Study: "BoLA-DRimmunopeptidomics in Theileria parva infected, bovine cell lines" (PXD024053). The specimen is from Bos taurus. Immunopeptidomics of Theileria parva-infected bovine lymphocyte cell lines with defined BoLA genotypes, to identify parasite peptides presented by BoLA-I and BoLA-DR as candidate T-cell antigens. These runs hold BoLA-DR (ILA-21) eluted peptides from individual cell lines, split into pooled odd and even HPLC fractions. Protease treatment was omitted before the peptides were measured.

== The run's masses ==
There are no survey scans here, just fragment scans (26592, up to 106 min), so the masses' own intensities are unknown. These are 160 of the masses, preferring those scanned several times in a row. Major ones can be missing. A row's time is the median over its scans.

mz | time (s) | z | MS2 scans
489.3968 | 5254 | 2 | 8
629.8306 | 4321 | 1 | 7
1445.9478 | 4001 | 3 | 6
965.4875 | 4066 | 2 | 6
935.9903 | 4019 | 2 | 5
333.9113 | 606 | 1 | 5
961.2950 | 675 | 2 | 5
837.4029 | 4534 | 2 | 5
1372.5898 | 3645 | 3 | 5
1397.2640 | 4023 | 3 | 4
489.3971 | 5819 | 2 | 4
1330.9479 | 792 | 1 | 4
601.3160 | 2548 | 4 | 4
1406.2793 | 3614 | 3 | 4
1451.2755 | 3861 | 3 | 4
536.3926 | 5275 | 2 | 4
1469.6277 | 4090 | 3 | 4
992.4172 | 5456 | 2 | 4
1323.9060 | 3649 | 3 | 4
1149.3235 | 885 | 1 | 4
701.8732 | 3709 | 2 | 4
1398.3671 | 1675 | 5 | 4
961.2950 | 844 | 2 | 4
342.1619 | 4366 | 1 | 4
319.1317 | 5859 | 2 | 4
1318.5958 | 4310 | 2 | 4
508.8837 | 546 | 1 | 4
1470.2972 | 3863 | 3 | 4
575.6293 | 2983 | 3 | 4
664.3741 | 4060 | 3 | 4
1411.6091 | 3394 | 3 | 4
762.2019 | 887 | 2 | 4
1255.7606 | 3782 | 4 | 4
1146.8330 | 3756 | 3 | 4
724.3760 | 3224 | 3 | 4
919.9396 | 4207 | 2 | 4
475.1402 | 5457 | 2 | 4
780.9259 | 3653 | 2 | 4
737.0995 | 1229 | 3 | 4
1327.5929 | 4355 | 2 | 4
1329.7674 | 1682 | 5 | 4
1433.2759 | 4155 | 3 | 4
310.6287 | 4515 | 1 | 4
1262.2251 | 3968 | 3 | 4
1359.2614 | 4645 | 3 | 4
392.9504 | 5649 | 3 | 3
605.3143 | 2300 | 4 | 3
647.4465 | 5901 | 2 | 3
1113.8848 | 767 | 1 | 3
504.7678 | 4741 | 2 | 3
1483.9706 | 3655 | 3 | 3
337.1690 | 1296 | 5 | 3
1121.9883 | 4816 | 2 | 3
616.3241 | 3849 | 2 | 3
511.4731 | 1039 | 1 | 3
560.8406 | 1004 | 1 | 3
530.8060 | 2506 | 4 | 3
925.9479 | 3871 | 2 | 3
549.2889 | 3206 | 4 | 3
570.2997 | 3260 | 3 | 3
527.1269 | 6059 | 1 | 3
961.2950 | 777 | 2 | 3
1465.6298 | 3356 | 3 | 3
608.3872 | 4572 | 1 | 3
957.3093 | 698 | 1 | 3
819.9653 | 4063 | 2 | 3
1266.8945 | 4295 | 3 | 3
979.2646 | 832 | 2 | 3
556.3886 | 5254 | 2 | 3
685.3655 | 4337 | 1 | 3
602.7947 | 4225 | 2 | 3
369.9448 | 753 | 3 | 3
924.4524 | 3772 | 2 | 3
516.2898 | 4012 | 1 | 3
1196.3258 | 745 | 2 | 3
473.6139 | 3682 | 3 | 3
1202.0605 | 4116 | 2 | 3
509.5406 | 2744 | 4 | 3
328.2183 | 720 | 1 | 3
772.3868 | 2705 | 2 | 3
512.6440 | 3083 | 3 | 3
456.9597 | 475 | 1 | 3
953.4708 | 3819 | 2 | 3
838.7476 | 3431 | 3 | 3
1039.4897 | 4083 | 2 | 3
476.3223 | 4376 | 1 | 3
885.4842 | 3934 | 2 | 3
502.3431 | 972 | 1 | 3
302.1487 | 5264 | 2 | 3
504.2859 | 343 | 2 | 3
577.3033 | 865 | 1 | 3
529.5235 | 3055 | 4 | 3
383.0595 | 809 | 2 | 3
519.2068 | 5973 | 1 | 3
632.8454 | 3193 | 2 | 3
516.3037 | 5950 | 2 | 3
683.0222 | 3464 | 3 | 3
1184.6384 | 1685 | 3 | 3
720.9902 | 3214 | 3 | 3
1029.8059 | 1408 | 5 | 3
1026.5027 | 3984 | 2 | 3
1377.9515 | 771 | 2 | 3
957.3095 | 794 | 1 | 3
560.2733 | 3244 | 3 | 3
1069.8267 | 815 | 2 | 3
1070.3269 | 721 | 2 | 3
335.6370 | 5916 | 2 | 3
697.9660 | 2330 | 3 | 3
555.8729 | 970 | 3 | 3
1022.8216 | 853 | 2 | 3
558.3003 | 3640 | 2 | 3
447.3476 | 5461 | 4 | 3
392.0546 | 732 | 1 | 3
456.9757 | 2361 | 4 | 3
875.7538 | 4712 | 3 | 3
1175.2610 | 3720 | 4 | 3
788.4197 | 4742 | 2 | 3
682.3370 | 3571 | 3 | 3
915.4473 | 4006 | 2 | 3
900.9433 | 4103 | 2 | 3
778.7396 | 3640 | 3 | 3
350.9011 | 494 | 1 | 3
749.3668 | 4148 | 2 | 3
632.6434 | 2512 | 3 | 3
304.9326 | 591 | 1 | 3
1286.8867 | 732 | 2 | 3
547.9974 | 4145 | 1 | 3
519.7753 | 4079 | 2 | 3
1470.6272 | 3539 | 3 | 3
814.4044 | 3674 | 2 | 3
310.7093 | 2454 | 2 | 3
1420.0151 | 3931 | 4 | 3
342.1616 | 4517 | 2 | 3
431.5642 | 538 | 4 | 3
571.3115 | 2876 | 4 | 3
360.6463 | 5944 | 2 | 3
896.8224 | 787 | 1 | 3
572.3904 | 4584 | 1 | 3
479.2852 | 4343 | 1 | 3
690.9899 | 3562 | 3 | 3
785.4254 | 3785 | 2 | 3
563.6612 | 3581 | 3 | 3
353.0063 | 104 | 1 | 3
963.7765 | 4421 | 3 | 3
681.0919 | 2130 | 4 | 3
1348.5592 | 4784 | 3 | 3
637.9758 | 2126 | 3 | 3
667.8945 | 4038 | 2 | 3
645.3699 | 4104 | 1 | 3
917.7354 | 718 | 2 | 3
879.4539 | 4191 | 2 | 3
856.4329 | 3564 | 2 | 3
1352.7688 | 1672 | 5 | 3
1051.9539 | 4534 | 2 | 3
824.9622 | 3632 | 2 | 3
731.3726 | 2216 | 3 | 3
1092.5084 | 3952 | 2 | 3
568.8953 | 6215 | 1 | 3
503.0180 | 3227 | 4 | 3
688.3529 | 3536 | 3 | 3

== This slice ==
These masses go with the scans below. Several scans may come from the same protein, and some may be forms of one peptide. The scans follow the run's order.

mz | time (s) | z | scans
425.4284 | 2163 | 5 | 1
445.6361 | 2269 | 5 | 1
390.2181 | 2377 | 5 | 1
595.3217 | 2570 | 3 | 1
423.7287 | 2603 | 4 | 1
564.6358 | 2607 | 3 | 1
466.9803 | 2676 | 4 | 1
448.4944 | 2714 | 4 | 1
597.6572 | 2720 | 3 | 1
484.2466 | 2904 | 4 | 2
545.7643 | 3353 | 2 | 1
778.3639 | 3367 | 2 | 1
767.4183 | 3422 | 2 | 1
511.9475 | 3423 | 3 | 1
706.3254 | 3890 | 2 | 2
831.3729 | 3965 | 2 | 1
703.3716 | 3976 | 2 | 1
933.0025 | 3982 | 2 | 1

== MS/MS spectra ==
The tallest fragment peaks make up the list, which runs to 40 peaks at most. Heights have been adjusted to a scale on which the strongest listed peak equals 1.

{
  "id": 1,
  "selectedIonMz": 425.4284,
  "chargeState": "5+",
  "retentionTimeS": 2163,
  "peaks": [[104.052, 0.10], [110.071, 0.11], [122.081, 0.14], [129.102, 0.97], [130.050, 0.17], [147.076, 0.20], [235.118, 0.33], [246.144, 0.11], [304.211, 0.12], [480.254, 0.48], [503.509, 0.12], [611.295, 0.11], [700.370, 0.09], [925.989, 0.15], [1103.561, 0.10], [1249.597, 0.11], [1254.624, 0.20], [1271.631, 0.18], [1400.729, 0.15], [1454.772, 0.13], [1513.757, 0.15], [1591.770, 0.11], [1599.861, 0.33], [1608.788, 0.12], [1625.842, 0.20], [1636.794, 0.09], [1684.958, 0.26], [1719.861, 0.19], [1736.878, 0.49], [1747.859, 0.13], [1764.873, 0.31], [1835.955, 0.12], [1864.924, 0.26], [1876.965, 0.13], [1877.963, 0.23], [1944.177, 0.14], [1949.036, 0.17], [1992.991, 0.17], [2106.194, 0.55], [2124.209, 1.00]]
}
Hits:
#1 IKQMKMYRGFTKMPHVQ (0.90)
From: Metalloproteinase inhibitor 3 (TIMP3, P79121)
Ions assigned: 104.052 imm M; 110.071 imm H; 130.050 y1-17; 147.076 y1; 246.144 y2; 480.254 y4; 611.295 y5; 1625.842 b13-18; 1877.963 b15; 1992.991 y16-17

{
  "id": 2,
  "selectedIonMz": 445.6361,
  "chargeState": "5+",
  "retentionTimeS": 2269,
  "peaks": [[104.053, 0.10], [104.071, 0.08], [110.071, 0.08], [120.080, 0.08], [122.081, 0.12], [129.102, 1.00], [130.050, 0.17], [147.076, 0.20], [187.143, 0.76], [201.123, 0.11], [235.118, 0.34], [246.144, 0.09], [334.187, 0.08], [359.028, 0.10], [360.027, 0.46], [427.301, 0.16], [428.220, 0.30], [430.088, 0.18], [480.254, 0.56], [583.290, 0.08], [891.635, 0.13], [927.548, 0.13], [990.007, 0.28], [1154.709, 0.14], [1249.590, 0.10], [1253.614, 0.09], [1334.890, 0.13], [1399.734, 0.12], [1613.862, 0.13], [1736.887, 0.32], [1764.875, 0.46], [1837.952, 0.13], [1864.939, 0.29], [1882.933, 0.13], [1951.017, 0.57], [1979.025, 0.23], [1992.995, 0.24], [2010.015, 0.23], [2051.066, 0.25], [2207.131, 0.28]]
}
Compared with scan 1, this peptide measures about 101.04 Da heavier. Shared peaks include scan 1's y1, y2 and y4. Moved by the same mass: that scan's b15 to 1979.025 (b16 here).
Hits:
#1 TIKQMKMYRGFTKMPHVQ (0.90)
From: Metalloproteinase inhibitor 3 (TIMP3, P79121)
Ions assigned: 104.053 imm M; 110.071 imm H; 120.080 imm F; 130.050 y1-17; 147.076 y1; 187.143 a2; 246.144 y2; 334.187 int(PHV); 480.254 y4; 990.007 b16^2; 1613.862 b13; 1951.017 a16; 1979.025 b16; 1992.995 y16-17; 2010.015 y16

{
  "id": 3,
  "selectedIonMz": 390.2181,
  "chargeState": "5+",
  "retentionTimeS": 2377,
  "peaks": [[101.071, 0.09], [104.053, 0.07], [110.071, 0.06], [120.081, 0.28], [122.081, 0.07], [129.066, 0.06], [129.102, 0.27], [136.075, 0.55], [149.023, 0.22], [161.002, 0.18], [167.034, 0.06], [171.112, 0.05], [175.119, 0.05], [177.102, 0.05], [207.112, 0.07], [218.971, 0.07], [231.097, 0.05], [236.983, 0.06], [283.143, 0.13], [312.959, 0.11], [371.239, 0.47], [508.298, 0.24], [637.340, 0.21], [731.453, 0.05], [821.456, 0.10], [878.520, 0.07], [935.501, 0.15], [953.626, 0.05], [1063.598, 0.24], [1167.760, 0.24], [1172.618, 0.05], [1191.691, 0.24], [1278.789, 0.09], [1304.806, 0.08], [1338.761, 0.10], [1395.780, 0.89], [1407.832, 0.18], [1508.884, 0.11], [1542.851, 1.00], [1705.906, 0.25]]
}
Hits:
#1 IGAYFGFKKNAIEHPVR (0.99)
From: Transmembrane 9 superfamily member (TM9SF2, A0AAA9SD81)
Ions assigned: 101.071 int(GA-28); 110.071 imm H; 120.081 imm F; 129.066 int(GA); 136.075 imm Y; 171.112 b2; 175.119 y1; 371.239 y3; 508.298 y4; 637.340 y5; 821.456 y7; 935.501 y8; 1063.598 y9; 1191.691 y10; 1338.761 y11; 1395.780 y12; 1542.851 y13; 1705.906 y14

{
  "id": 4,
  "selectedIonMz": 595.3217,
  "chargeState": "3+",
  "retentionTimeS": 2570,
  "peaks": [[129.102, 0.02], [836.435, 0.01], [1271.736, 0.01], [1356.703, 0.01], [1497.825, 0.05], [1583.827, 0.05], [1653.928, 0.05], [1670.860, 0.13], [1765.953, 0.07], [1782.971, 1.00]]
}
Hits:
#1 ISNLVYHKRIPEWE (0.60)
#2 something unlisted (0.40)
From: Lipase (LIPA, A6H713), if the peptide is right
Ions assigned: 1356.703 y10; 1583.827 y12; 1670.860 y13

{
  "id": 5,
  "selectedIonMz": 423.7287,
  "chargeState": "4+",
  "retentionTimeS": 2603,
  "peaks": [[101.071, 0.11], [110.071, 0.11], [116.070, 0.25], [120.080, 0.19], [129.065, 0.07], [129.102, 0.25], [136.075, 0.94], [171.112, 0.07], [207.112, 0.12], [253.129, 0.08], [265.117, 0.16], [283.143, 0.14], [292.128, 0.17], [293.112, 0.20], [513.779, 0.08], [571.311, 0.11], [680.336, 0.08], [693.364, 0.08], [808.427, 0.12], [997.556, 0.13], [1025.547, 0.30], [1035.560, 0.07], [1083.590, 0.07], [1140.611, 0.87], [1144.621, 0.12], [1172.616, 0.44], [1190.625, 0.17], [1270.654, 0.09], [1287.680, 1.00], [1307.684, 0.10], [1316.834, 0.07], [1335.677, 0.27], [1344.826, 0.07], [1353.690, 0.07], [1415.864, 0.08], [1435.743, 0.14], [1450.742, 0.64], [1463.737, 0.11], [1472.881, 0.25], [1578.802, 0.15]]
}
Compared with scan 3, the neutral mass is about 255.17 Da lighter. Shared peaks include that scan's b2. Moved by the same mass: that scan's y3 to 116.070 (y1 here), y4 to 253.129 (y2 here), y8 to 680.336 (y6 here), y9 to 808.427 (y7 here), y11 to 1083.590 (y9 here).
Hits:
#1 IGAYFGFKKNAIEHP (0.99)
From: Transmembrane 9 superfamily member (TM9SF2, A0AAA9SD81)
Ions assigned: 101.071 int(GA-28); 110.071 imm H; 116.070 y1; 120.080 imm F; 129.065 int(GA); 136.075 imm Y; 171.112 b2; 253.129 y2; 292.128 int(GAY); 680.336 y6; 808.427 y7; 1083.590 y9; 1140.611 y10; 1270.654 y11-17; 1287.680 y11; 1450.742 y12; 1578.802 y14

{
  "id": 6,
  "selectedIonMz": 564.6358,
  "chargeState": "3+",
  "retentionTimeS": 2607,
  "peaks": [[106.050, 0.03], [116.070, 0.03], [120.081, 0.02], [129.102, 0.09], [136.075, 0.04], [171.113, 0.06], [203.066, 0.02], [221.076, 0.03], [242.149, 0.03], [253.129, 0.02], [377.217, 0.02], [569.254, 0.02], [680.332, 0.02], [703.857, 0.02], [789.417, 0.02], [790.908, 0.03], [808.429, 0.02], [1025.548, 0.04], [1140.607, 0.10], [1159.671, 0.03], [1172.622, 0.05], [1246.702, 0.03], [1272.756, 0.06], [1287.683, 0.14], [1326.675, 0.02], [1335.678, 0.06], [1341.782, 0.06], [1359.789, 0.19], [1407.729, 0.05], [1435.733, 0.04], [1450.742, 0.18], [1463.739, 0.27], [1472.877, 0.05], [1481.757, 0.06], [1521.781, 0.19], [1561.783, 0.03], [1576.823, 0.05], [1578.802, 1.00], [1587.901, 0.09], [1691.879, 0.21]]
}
Same neutral mass as scan 5, at another charge and at about the same time. Recurring here: scan 5's y1, y2, y6, y7, y10, y11, y12 and y14.
Hits:
#1 IGAYFGFKKNAIEHP (0.99)
From: Transmembrane 9 superfamily member (TM9SF2, A0AAA9SD81)
Ions assigned: 116.070 y1; 120.081 imm F; 136.075 imm Y; 171.113 b2; 242.149 b3; 253.129 y2; 680.332 y6; 808.429 y7; 1140.607 y10; 1287.683 y11; 1450.742 y12; 1521.781 y13; 1561.783 y14-17; 1576.823 b14; 1578.802 y14; 1691.879 parent

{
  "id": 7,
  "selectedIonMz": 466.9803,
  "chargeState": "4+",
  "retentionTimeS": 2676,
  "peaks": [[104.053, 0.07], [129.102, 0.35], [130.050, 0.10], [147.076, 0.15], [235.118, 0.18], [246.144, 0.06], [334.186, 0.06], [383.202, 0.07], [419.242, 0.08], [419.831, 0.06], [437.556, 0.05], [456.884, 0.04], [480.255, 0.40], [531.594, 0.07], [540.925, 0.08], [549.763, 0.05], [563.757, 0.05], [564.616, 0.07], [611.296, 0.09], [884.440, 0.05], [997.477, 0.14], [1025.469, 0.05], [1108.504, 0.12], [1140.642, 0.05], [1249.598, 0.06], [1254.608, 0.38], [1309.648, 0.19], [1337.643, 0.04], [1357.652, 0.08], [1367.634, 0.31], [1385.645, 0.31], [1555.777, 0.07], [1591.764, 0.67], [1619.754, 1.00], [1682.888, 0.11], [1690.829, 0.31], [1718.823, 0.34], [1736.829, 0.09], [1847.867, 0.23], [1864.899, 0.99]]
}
Relative to scan 1, the neutral mass is about 258.21 Da lighter. Recurring here: that scan's y1, y2, y4 and y5. Shifted by that mass: scan 1's b15 to 1619.754 (b13 here).
Hits:
#1 [-17.0265]-QMKMYRGFTKMPHVQ (0.99)
From: Metalloproteinase inhibitor 3 (TIMP3, P79121)
Ions assigned: 104.053 imm M; 130.050 y1-17; 147.076 y1; 235.118 int(PH); 246.144 y2; 334.186 int(PHV); 383.202 y3; 480.255 y4; 563.757 b9^2; 611.296 y5; 997.477 a8; 1025.469 b8; 1108.504 b9-18; 1254.608 b10; 1357.652 a11; 1367.634 b11-18; 1385.645 b11; 1591.764 a13; 1619.754 b13; 1690.829 a14; 1718.823 b14; 1736.829 y14-17; 1864.899 parent

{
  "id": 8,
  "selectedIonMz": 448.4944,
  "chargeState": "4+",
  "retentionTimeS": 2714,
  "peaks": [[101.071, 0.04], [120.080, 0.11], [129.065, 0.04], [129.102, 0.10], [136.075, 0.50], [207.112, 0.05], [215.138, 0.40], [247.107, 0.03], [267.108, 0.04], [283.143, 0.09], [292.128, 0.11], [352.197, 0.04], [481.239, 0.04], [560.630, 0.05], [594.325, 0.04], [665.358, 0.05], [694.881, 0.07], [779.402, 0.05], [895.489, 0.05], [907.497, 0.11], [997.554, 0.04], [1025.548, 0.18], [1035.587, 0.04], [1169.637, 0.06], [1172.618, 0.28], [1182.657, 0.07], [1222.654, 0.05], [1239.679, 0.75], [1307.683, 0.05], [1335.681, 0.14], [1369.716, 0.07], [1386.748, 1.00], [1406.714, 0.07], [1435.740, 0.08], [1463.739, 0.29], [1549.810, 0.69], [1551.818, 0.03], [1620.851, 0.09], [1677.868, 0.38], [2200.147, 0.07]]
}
Relative to scan 5, the neutral mass is about 99.06 Da heavier. Shifted by that mass: scan 5's y1 to 215.138 (y2 here), y2 to 352.197 (y3 here), y6 to 779.402 (y7 here), y7 to 907.497 (y8 here), y9 to 1182.657 (y10 here).
Hits:
#1 IGAYFGFKKNAIEHPV (0.99)
From: Transmembrane 9 superfamily member (TM9SF2, A0AAA9SD81)
Ions assigned: 101.071 int(GA-28); 120.080 imm F; 129.065 int(GA); 136.075 imm Y; 215.138 y2; 267.108 int(EH); 292.128 int(GAY); 352.197 y3; 481.239 y4; 594.325 y5; 665.358 y6; 779.402 y7; 907.497 y8; 1035.587 y9; 1182.657 y10; 1222.654 y11-17; 1239.679 y11; 1369.716 y12-17; 1386.748 y12; 1549.810 y13; 1620.851 y14; 1677.868 y15

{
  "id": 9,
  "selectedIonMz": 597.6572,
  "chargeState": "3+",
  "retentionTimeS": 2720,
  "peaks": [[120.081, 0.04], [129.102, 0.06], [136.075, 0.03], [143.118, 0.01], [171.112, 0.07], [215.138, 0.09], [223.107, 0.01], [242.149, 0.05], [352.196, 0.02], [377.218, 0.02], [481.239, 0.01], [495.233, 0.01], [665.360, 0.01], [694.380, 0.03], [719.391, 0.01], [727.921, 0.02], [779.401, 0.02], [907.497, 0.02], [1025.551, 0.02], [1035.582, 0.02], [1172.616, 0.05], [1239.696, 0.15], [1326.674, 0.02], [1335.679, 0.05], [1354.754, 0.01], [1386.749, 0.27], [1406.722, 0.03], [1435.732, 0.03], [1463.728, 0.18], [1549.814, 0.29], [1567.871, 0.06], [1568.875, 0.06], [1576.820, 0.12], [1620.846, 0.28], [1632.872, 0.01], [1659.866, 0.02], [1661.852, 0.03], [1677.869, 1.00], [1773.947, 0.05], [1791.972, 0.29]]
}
Same neutral mass as scan 8, at another charge and at about the same time. Recurring here: scan 8's y6, y7, y8, y9, y12, y13, y14 and y15.
Hits:
#1 IGAYFGFKKNAIEHPV (0.99)
From: Transmembrane 9 superfamily member (TM9SF2, A0AAA9SD81)
Ions assigned: 120.081 imm F; 136.075 imm Y; 143.118 a2; 171.112 b2; 215.138 y2; 242.149 b3; 352.196 y3; 481.239 y4; 665.360 y6; 779.401 y7; 907.497 y8; 1035.582 y9; 1386.749 y12; 1549.814 y13; 1576.820 b14; 1620.846 y14; 1659.866 y15-18; 1677.869 y15

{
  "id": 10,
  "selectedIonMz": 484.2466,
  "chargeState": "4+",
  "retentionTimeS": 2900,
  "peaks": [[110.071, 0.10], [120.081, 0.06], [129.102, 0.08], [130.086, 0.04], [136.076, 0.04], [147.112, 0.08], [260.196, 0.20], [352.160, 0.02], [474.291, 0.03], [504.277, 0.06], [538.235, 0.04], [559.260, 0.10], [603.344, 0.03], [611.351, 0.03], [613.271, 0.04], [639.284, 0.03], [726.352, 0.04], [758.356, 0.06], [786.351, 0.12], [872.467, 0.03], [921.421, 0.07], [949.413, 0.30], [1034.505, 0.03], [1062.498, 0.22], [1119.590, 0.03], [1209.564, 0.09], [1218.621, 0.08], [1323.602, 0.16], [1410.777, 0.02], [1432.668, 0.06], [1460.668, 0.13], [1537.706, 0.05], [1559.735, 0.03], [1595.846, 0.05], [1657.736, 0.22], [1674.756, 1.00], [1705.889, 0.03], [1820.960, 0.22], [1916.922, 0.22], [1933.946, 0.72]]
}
Hits:
#1 HERDTFYIFNHVDIK (0.99)
From: Transmembrane 9 superfamily member (TM9SF2, A0AAA9SD81)
Ions assigned: 110.071 imm H; 120.081 imm F; 129.102 y1-18; 130.086 y1-17; 136.076 imm Y; 147.112 y1; 260.196 y2; 352.160 int(HVD); 474.291 y4; 538.235 b4; 611.351 y5; 639.284 b5; 758.356 a6; 786.351 b6; 872.467 y7; 921.421 a7; 949.413 b7; 1034.505 a8; 1062.498 b8; 1209.564 b9; 1323.602 b10; 1432.668 a11; 1460.668 b11; 1559.735 b12; 1657.736 b13-17; 1674.756 b13; 1933.946 parent

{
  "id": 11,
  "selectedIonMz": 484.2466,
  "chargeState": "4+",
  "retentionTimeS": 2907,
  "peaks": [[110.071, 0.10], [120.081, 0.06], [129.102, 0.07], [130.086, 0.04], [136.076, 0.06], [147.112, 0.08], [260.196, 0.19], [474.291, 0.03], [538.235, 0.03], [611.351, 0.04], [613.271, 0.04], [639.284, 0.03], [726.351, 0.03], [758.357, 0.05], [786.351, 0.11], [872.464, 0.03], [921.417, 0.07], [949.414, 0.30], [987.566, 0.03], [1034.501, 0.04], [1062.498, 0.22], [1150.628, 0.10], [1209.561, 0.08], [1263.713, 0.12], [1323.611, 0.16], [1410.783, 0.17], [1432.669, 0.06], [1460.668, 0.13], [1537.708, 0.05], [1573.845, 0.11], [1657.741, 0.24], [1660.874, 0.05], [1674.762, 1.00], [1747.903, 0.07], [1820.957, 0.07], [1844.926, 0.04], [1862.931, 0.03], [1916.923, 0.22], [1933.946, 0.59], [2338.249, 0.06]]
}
Same precursor as scan 10 and at about the same time. Shared peaks include that scan's b10, b11, b13, y1, y2, y4, y5 and y7.
Hits:
#1 HERDTFYIFNHVDIK (0.99)
From: Transmembrane 9 superfamily member (TM9SF2, A0AAA9SD81)
Ions assigned: 110.071 imm H; 120.081 imm F; 129.102 y1-18; 130.086 y1-17; 136.076 imm Y; 147.112 y1; 260.196 y2; 474.291 y4; 538.235 b4; 611.351 y5; 639.284 b5; 758.357 a6; 786.351 b6; 872.464 y7; 921.417 a7; 949.414 b7; 1034.501 a8; 1062.498 b8; 1209.561 b9; 1323.611 b10; 1432.669 a11; 1460.668 b11; 1657.741 b13-17; 1674.762 b13; 1933.946 parent

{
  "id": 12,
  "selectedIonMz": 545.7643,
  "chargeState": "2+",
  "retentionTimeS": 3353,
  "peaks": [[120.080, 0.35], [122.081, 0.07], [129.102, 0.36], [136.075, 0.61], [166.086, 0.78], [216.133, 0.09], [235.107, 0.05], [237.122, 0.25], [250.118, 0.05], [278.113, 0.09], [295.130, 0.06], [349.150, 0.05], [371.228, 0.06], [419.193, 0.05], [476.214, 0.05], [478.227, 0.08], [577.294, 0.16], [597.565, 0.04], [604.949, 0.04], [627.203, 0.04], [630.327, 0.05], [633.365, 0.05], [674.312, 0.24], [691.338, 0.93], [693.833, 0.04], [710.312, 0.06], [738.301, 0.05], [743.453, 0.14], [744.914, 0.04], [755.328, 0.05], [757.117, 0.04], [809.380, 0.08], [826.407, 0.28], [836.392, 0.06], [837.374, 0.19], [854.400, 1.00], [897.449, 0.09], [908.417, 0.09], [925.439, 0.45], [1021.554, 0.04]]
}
Hits:
#1 SKFDVNYAF (0.95)
From: E3 ubiquitin-protein ligase HACE1 (HACE1, F1N6G5)
Ions assigned: 120.080 imm F; 136.075 imm Y; 166.086 y1; 216.133 b2; 235.107 int(YA); 237.122 y2; 250.118 int(NY-28); 278.113 int(NY); 349.150 int(NYA); 419.193 b7-17^2; 476.214 int(FDVN); 478.227 b4; 577.294 b5; 674.312 b6-17; 691.338 b6; 710.312 y6-18; 826.407 a7; 836.392 b7-18; 837.374 b7-17; 854.400 b7; 908.417 b8-17; 925.439 b8

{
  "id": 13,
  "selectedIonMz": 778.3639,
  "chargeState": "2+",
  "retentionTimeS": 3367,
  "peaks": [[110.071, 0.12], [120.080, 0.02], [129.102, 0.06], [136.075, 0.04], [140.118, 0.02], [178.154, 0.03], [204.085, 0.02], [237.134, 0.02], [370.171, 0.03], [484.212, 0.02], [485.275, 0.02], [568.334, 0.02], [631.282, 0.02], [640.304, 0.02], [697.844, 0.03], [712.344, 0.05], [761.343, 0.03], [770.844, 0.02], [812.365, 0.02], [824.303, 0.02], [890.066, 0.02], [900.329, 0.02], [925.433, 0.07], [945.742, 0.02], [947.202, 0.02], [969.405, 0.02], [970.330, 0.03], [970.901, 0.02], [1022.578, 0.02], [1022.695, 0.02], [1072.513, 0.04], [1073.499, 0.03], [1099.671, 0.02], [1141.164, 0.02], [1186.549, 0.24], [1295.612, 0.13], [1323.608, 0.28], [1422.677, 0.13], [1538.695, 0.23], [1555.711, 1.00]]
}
Hits:
#1 ERDTFYIFNHVD (0.99)
From: Transmembrane 9 superfamily member (TM9SF2, A0AAA9SD81)
Ions assigned: 110.071 imm H; 120.080 imm F; 136.075 imm Y; 370.171 y3; 484.212 y4; 631.282 y5; 925.433 b7; 1072.513 b8; 1186.549 b9; 1295.612 a10; 1323.608 b10; 1422.677 b11; 1555.711 parent

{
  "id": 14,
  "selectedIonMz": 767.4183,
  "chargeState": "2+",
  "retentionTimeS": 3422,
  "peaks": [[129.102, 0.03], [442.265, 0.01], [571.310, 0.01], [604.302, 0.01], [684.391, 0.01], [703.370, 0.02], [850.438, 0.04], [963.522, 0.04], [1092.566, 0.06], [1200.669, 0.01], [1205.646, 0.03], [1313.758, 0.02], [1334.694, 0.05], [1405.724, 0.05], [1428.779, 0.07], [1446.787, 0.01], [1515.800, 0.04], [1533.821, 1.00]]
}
Hits:
#1 KAEIELFVNRLDS (0.99)
From: Transmembrane 9 superfamily member (TM9SF2, A0AAA9SD81)
Ions assigned: 442.265 b4; 571.310 b5; 604.302 y5; 684.391 b6; 703.370 y6; 850.438 y7; 963.522 y8; 1092.566 y9; 1200.669 b10; 1205.646 y10; 1313.758 b11; 1334.694 y11; 1405.724 y12; 1428.779 b12; 1533.821 parent

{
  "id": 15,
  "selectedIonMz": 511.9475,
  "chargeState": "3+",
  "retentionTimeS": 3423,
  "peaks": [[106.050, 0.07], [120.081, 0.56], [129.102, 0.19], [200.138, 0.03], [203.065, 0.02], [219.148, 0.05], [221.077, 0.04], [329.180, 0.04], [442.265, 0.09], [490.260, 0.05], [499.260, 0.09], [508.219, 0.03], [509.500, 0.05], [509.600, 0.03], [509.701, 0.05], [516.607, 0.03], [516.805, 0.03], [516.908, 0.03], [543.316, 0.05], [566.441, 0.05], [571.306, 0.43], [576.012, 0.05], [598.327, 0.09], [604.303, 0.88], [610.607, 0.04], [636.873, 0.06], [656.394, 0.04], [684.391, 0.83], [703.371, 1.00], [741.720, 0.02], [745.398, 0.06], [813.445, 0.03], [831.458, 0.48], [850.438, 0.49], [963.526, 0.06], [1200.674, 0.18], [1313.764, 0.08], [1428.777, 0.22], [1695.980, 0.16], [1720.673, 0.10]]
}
Same neutral mass as scan 14, at another charge and at about the same time. Shared peaks include scan 14's b6, b10, b11, b12, y5, y6, y7 and y8.
Hits:
#1 KAEIELFVNRLDS (0.99)
From: Transmembrane 9 superfamily member (TM9SF2, A0AAA9SD81)
Ions assigned: 106.050 y1; 120.081 imm F; 200.138 b2; 203.065 y2-18; 221.077 y2; 329.180 b3; 442.265 b4; 490.260 y4; 499.260 int(NRLD); 543.316 a5; 571.306 b5; 604.303 y5; 656.394 a6; 684.391 b6; 703.371 y6; 813.445 b7-18; 831.458 b7; 850.438 y7; 963.526 y8; 1200.674 b10; 1313.764 b11; 1428.777 b12

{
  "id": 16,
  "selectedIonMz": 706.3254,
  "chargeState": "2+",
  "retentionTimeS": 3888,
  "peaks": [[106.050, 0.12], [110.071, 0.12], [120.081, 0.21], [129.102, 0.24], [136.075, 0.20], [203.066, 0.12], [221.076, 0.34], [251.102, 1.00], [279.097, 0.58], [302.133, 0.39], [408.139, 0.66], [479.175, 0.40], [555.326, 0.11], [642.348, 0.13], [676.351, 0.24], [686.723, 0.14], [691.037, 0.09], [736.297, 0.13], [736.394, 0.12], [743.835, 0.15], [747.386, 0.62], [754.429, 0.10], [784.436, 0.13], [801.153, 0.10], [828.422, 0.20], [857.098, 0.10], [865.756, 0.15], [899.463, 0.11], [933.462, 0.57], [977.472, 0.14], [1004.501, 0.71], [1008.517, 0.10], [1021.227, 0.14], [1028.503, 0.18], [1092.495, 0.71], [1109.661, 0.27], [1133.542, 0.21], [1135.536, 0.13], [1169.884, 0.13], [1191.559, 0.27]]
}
Hits:
#1 DYEAWAKLDVDS (0.99)
From: RNA polymerase II-associated protein 3 (RPAP3, A0AAA9SL80)
Ions assigned: 106.050 y1; 136.075 imm Y; 203.066 y2-18; 221.076 y2; 251.102 a2; 279.097 b2; 302.133 y3-18; 408.139 b3; 479.175 b4; 676.351 y6; 736.297 b6; 747.386 y7; 933.462 y8; 977.472 b8; 1004.501 y9; 1092.495 b9; 1133.542 y10; 1191.559 b10

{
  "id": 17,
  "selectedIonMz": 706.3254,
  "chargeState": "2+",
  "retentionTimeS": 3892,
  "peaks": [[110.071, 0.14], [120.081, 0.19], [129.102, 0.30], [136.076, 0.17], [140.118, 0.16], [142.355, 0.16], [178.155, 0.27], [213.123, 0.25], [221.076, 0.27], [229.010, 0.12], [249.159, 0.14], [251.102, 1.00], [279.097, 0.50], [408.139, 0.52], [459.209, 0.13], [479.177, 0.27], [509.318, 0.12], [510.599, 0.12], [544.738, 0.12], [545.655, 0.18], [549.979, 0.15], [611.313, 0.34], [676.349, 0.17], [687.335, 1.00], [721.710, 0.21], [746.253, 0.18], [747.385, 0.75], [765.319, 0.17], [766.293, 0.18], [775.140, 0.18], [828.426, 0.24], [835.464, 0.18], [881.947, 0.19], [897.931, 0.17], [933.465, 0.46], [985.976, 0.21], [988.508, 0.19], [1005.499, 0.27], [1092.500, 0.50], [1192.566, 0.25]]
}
Same precursor as scan 16 and at about the same time. Recurring here: scan 16's b2, b3, b4, b9, y2, y6, y7 and y8.
Hits:
#1 DYEAWAKLDVDS (0.99)
From: RNA polymerase II-associated protein 3 (RPAP3, A0AAA9SL80)
Ions assigned: 136.076 imm Y; 221.076 y2; 251.102 a2; 279.097 b2; 408.139 b3; 479.177 b4; 676.349 y6; 747.385 y7; 933.465 y8; 1092.500 b9

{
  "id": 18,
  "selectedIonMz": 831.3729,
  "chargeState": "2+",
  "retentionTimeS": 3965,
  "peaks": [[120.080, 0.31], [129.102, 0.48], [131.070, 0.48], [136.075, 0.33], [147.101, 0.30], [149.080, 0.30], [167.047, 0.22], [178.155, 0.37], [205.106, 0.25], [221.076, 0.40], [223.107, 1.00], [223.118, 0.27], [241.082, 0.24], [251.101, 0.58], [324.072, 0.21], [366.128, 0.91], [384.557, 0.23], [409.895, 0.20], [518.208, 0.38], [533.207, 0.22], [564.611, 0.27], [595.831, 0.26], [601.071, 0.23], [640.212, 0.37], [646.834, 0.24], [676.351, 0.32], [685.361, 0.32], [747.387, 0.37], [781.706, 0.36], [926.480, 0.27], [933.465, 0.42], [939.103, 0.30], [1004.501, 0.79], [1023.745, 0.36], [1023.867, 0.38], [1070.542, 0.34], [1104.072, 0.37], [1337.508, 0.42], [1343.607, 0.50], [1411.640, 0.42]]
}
Compared with scan 16, the neutral mass is about 250.10 Da heavier. Recurring here: that scan's y2, y6, y7, y8 and y9.
Hits:
#1 SYDYEAWAKLDVDS (0.99)
From: RNA polymerase II-associated protein 3 (RPAP3, A0AAA9SL80)
Ions assigned: 136.075 imm Y; 221.076 y2; 223.107 a2; 251.101 b2; 366.128 b3; 676.351 y6; 747.387 y7; 933.465 y8; 1004.501 y9; 1411.640 y12

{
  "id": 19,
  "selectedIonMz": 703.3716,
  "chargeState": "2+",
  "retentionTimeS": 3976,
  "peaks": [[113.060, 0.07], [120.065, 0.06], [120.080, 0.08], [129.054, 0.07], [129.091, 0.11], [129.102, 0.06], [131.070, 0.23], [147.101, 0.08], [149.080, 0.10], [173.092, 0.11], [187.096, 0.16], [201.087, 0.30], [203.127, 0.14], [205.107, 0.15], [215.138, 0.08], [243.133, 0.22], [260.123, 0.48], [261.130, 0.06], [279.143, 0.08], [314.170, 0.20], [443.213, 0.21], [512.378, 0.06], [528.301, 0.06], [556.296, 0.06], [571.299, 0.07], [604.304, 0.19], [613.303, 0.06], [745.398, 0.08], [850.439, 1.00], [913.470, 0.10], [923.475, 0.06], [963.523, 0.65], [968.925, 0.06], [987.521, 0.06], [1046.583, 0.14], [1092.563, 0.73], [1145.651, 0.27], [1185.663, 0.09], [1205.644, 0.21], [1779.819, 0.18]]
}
Relative to scan 15, the neutral mass is about 128.09 Da lighter. Recurring here: that scan's y5, y7 and y8. Shifted by that mass: scan 15's b3 to 201.087 (b2 here), b4 to 314.170 (b3 here), b5 to 443.213 (b4 here), b6 to 556.296 (b5 here), b11 to 1185.663 (b10 here).
Hits:
#1 AEIELFVNRLDS (0.99)
From: Transmembrane 9 superfamily member (TM9SF2, A0AAA9SD81)
Ions assigned: 120.080 imm F; 173.092 a2; 201.087 b2; 215.138 int(EI-28); 243.133 int(EI); 314.170 b3; 443.213 b4; 528.301 a5; 556.296 b5; 604.304 y5; 850.439 y7; 963.523 y8; 1092.563 y9; 1185.663 b10; 1205.644 y10

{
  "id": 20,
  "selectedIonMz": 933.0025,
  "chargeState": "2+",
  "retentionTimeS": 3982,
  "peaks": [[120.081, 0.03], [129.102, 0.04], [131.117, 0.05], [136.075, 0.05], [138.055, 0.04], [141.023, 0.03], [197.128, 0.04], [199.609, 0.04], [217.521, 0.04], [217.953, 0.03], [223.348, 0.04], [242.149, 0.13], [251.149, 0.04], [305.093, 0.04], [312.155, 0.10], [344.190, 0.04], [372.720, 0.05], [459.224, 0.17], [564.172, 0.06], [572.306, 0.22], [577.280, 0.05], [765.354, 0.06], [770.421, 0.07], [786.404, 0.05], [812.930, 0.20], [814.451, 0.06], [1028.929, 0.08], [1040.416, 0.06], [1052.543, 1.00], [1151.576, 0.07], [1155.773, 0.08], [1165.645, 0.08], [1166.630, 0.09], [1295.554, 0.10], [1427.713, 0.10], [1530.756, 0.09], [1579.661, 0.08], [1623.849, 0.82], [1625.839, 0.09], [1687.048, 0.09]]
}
Hits:
#1 LQPVDFIPNAPQRVVDG (0.90)
From: Glycosyltransferase 8 domain-containing protein 1 (GLT8D1, Q5E9E7)
Ions assigned: 120.081 imm F; 197.128 int(PV); 242.149 b2; 312.155 int(PVD); 459.224 int(PVDF); 572.306 int(PVDFI); 770.421 y7; 1052.543 y10; 1165.645 y11; 1427.713 y13; 1623.849 y15

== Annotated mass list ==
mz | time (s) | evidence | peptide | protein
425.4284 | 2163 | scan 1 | IKQMKMYRGFTKMPHVQ | TIMP3
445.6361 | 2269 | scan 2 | TIKQMKMYRGFTKMPHVQ | TIMP3
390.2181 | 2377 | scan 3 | IGAYFGFKKNAIEHPVR | TM9SF2
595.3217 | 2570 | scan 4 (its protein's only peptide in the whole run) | ISNLVYHKRIPEWE (uncertain) | LIPA, if the peptide is right (rests on one peptide)
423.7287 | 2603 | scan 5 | IGAYFGFKKNAIEHP | TM9SF2
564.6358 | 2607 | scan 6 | IGAYFGFKKNAIEHP | TM9SF2
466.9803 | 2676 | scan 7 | [-17.0265]-QMKMYRGFTKMPHVQ | TIMP3
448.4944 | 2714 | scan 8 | IGAYFGFKKNAIEHPV | TM9SF2
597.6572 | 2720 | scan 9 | IGAYFGFKKNAIEHPV | TM9SF2
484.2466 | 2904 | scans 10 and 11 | HERDTFYIFNHVDIK | TM9SF2
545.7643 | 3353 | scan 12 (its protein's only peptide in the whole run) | SKFDVNYAF | HACE1 (rests on one peptide)
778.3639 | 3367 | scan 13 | ERDTFYIFNHVD | TM9SF2
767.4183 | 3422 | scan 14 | KAEIELFVNRLDS | TM9SF2
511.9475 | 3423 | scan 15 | KAEIELFVNRLDS | TM9SF2
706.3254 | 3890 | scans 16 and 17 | DYEAWAKLDVDS | RPAP3
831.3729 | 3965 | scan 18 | SYDYEAWAKLDVDS | RPAP3
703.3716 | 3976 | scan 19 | AEIELFVNRLDS | TM9SF2
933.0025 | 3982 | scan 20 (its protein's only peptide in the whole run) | LQPVDFIPNAPQRVVDG | GLT8D1 (rests on one peptide)

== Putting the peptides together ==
- Scans 1, 2 and 7: 3 peptides of Metalloproteinase inhibitor 3 (TIMP3, P79121). These scans cover residues 63-80 of its 211 residues.
- Scans 3, 5, 6, 8, 9, 10, 11, 13, 14, 15 and 19: 7 peptides of Transmembrane 9 superfamily member (TM9SF2, A0AAA9SD81). These scans cover residues 55-67, 199-213 and 485-501 of its 679 residues.
- Scans 16, 17 and 18: 2 peptides of RNA polymerase II-associated protein 3 (RPAP3, A0AAA9SL80). These scans cover residues 124-137 of its 702 residues.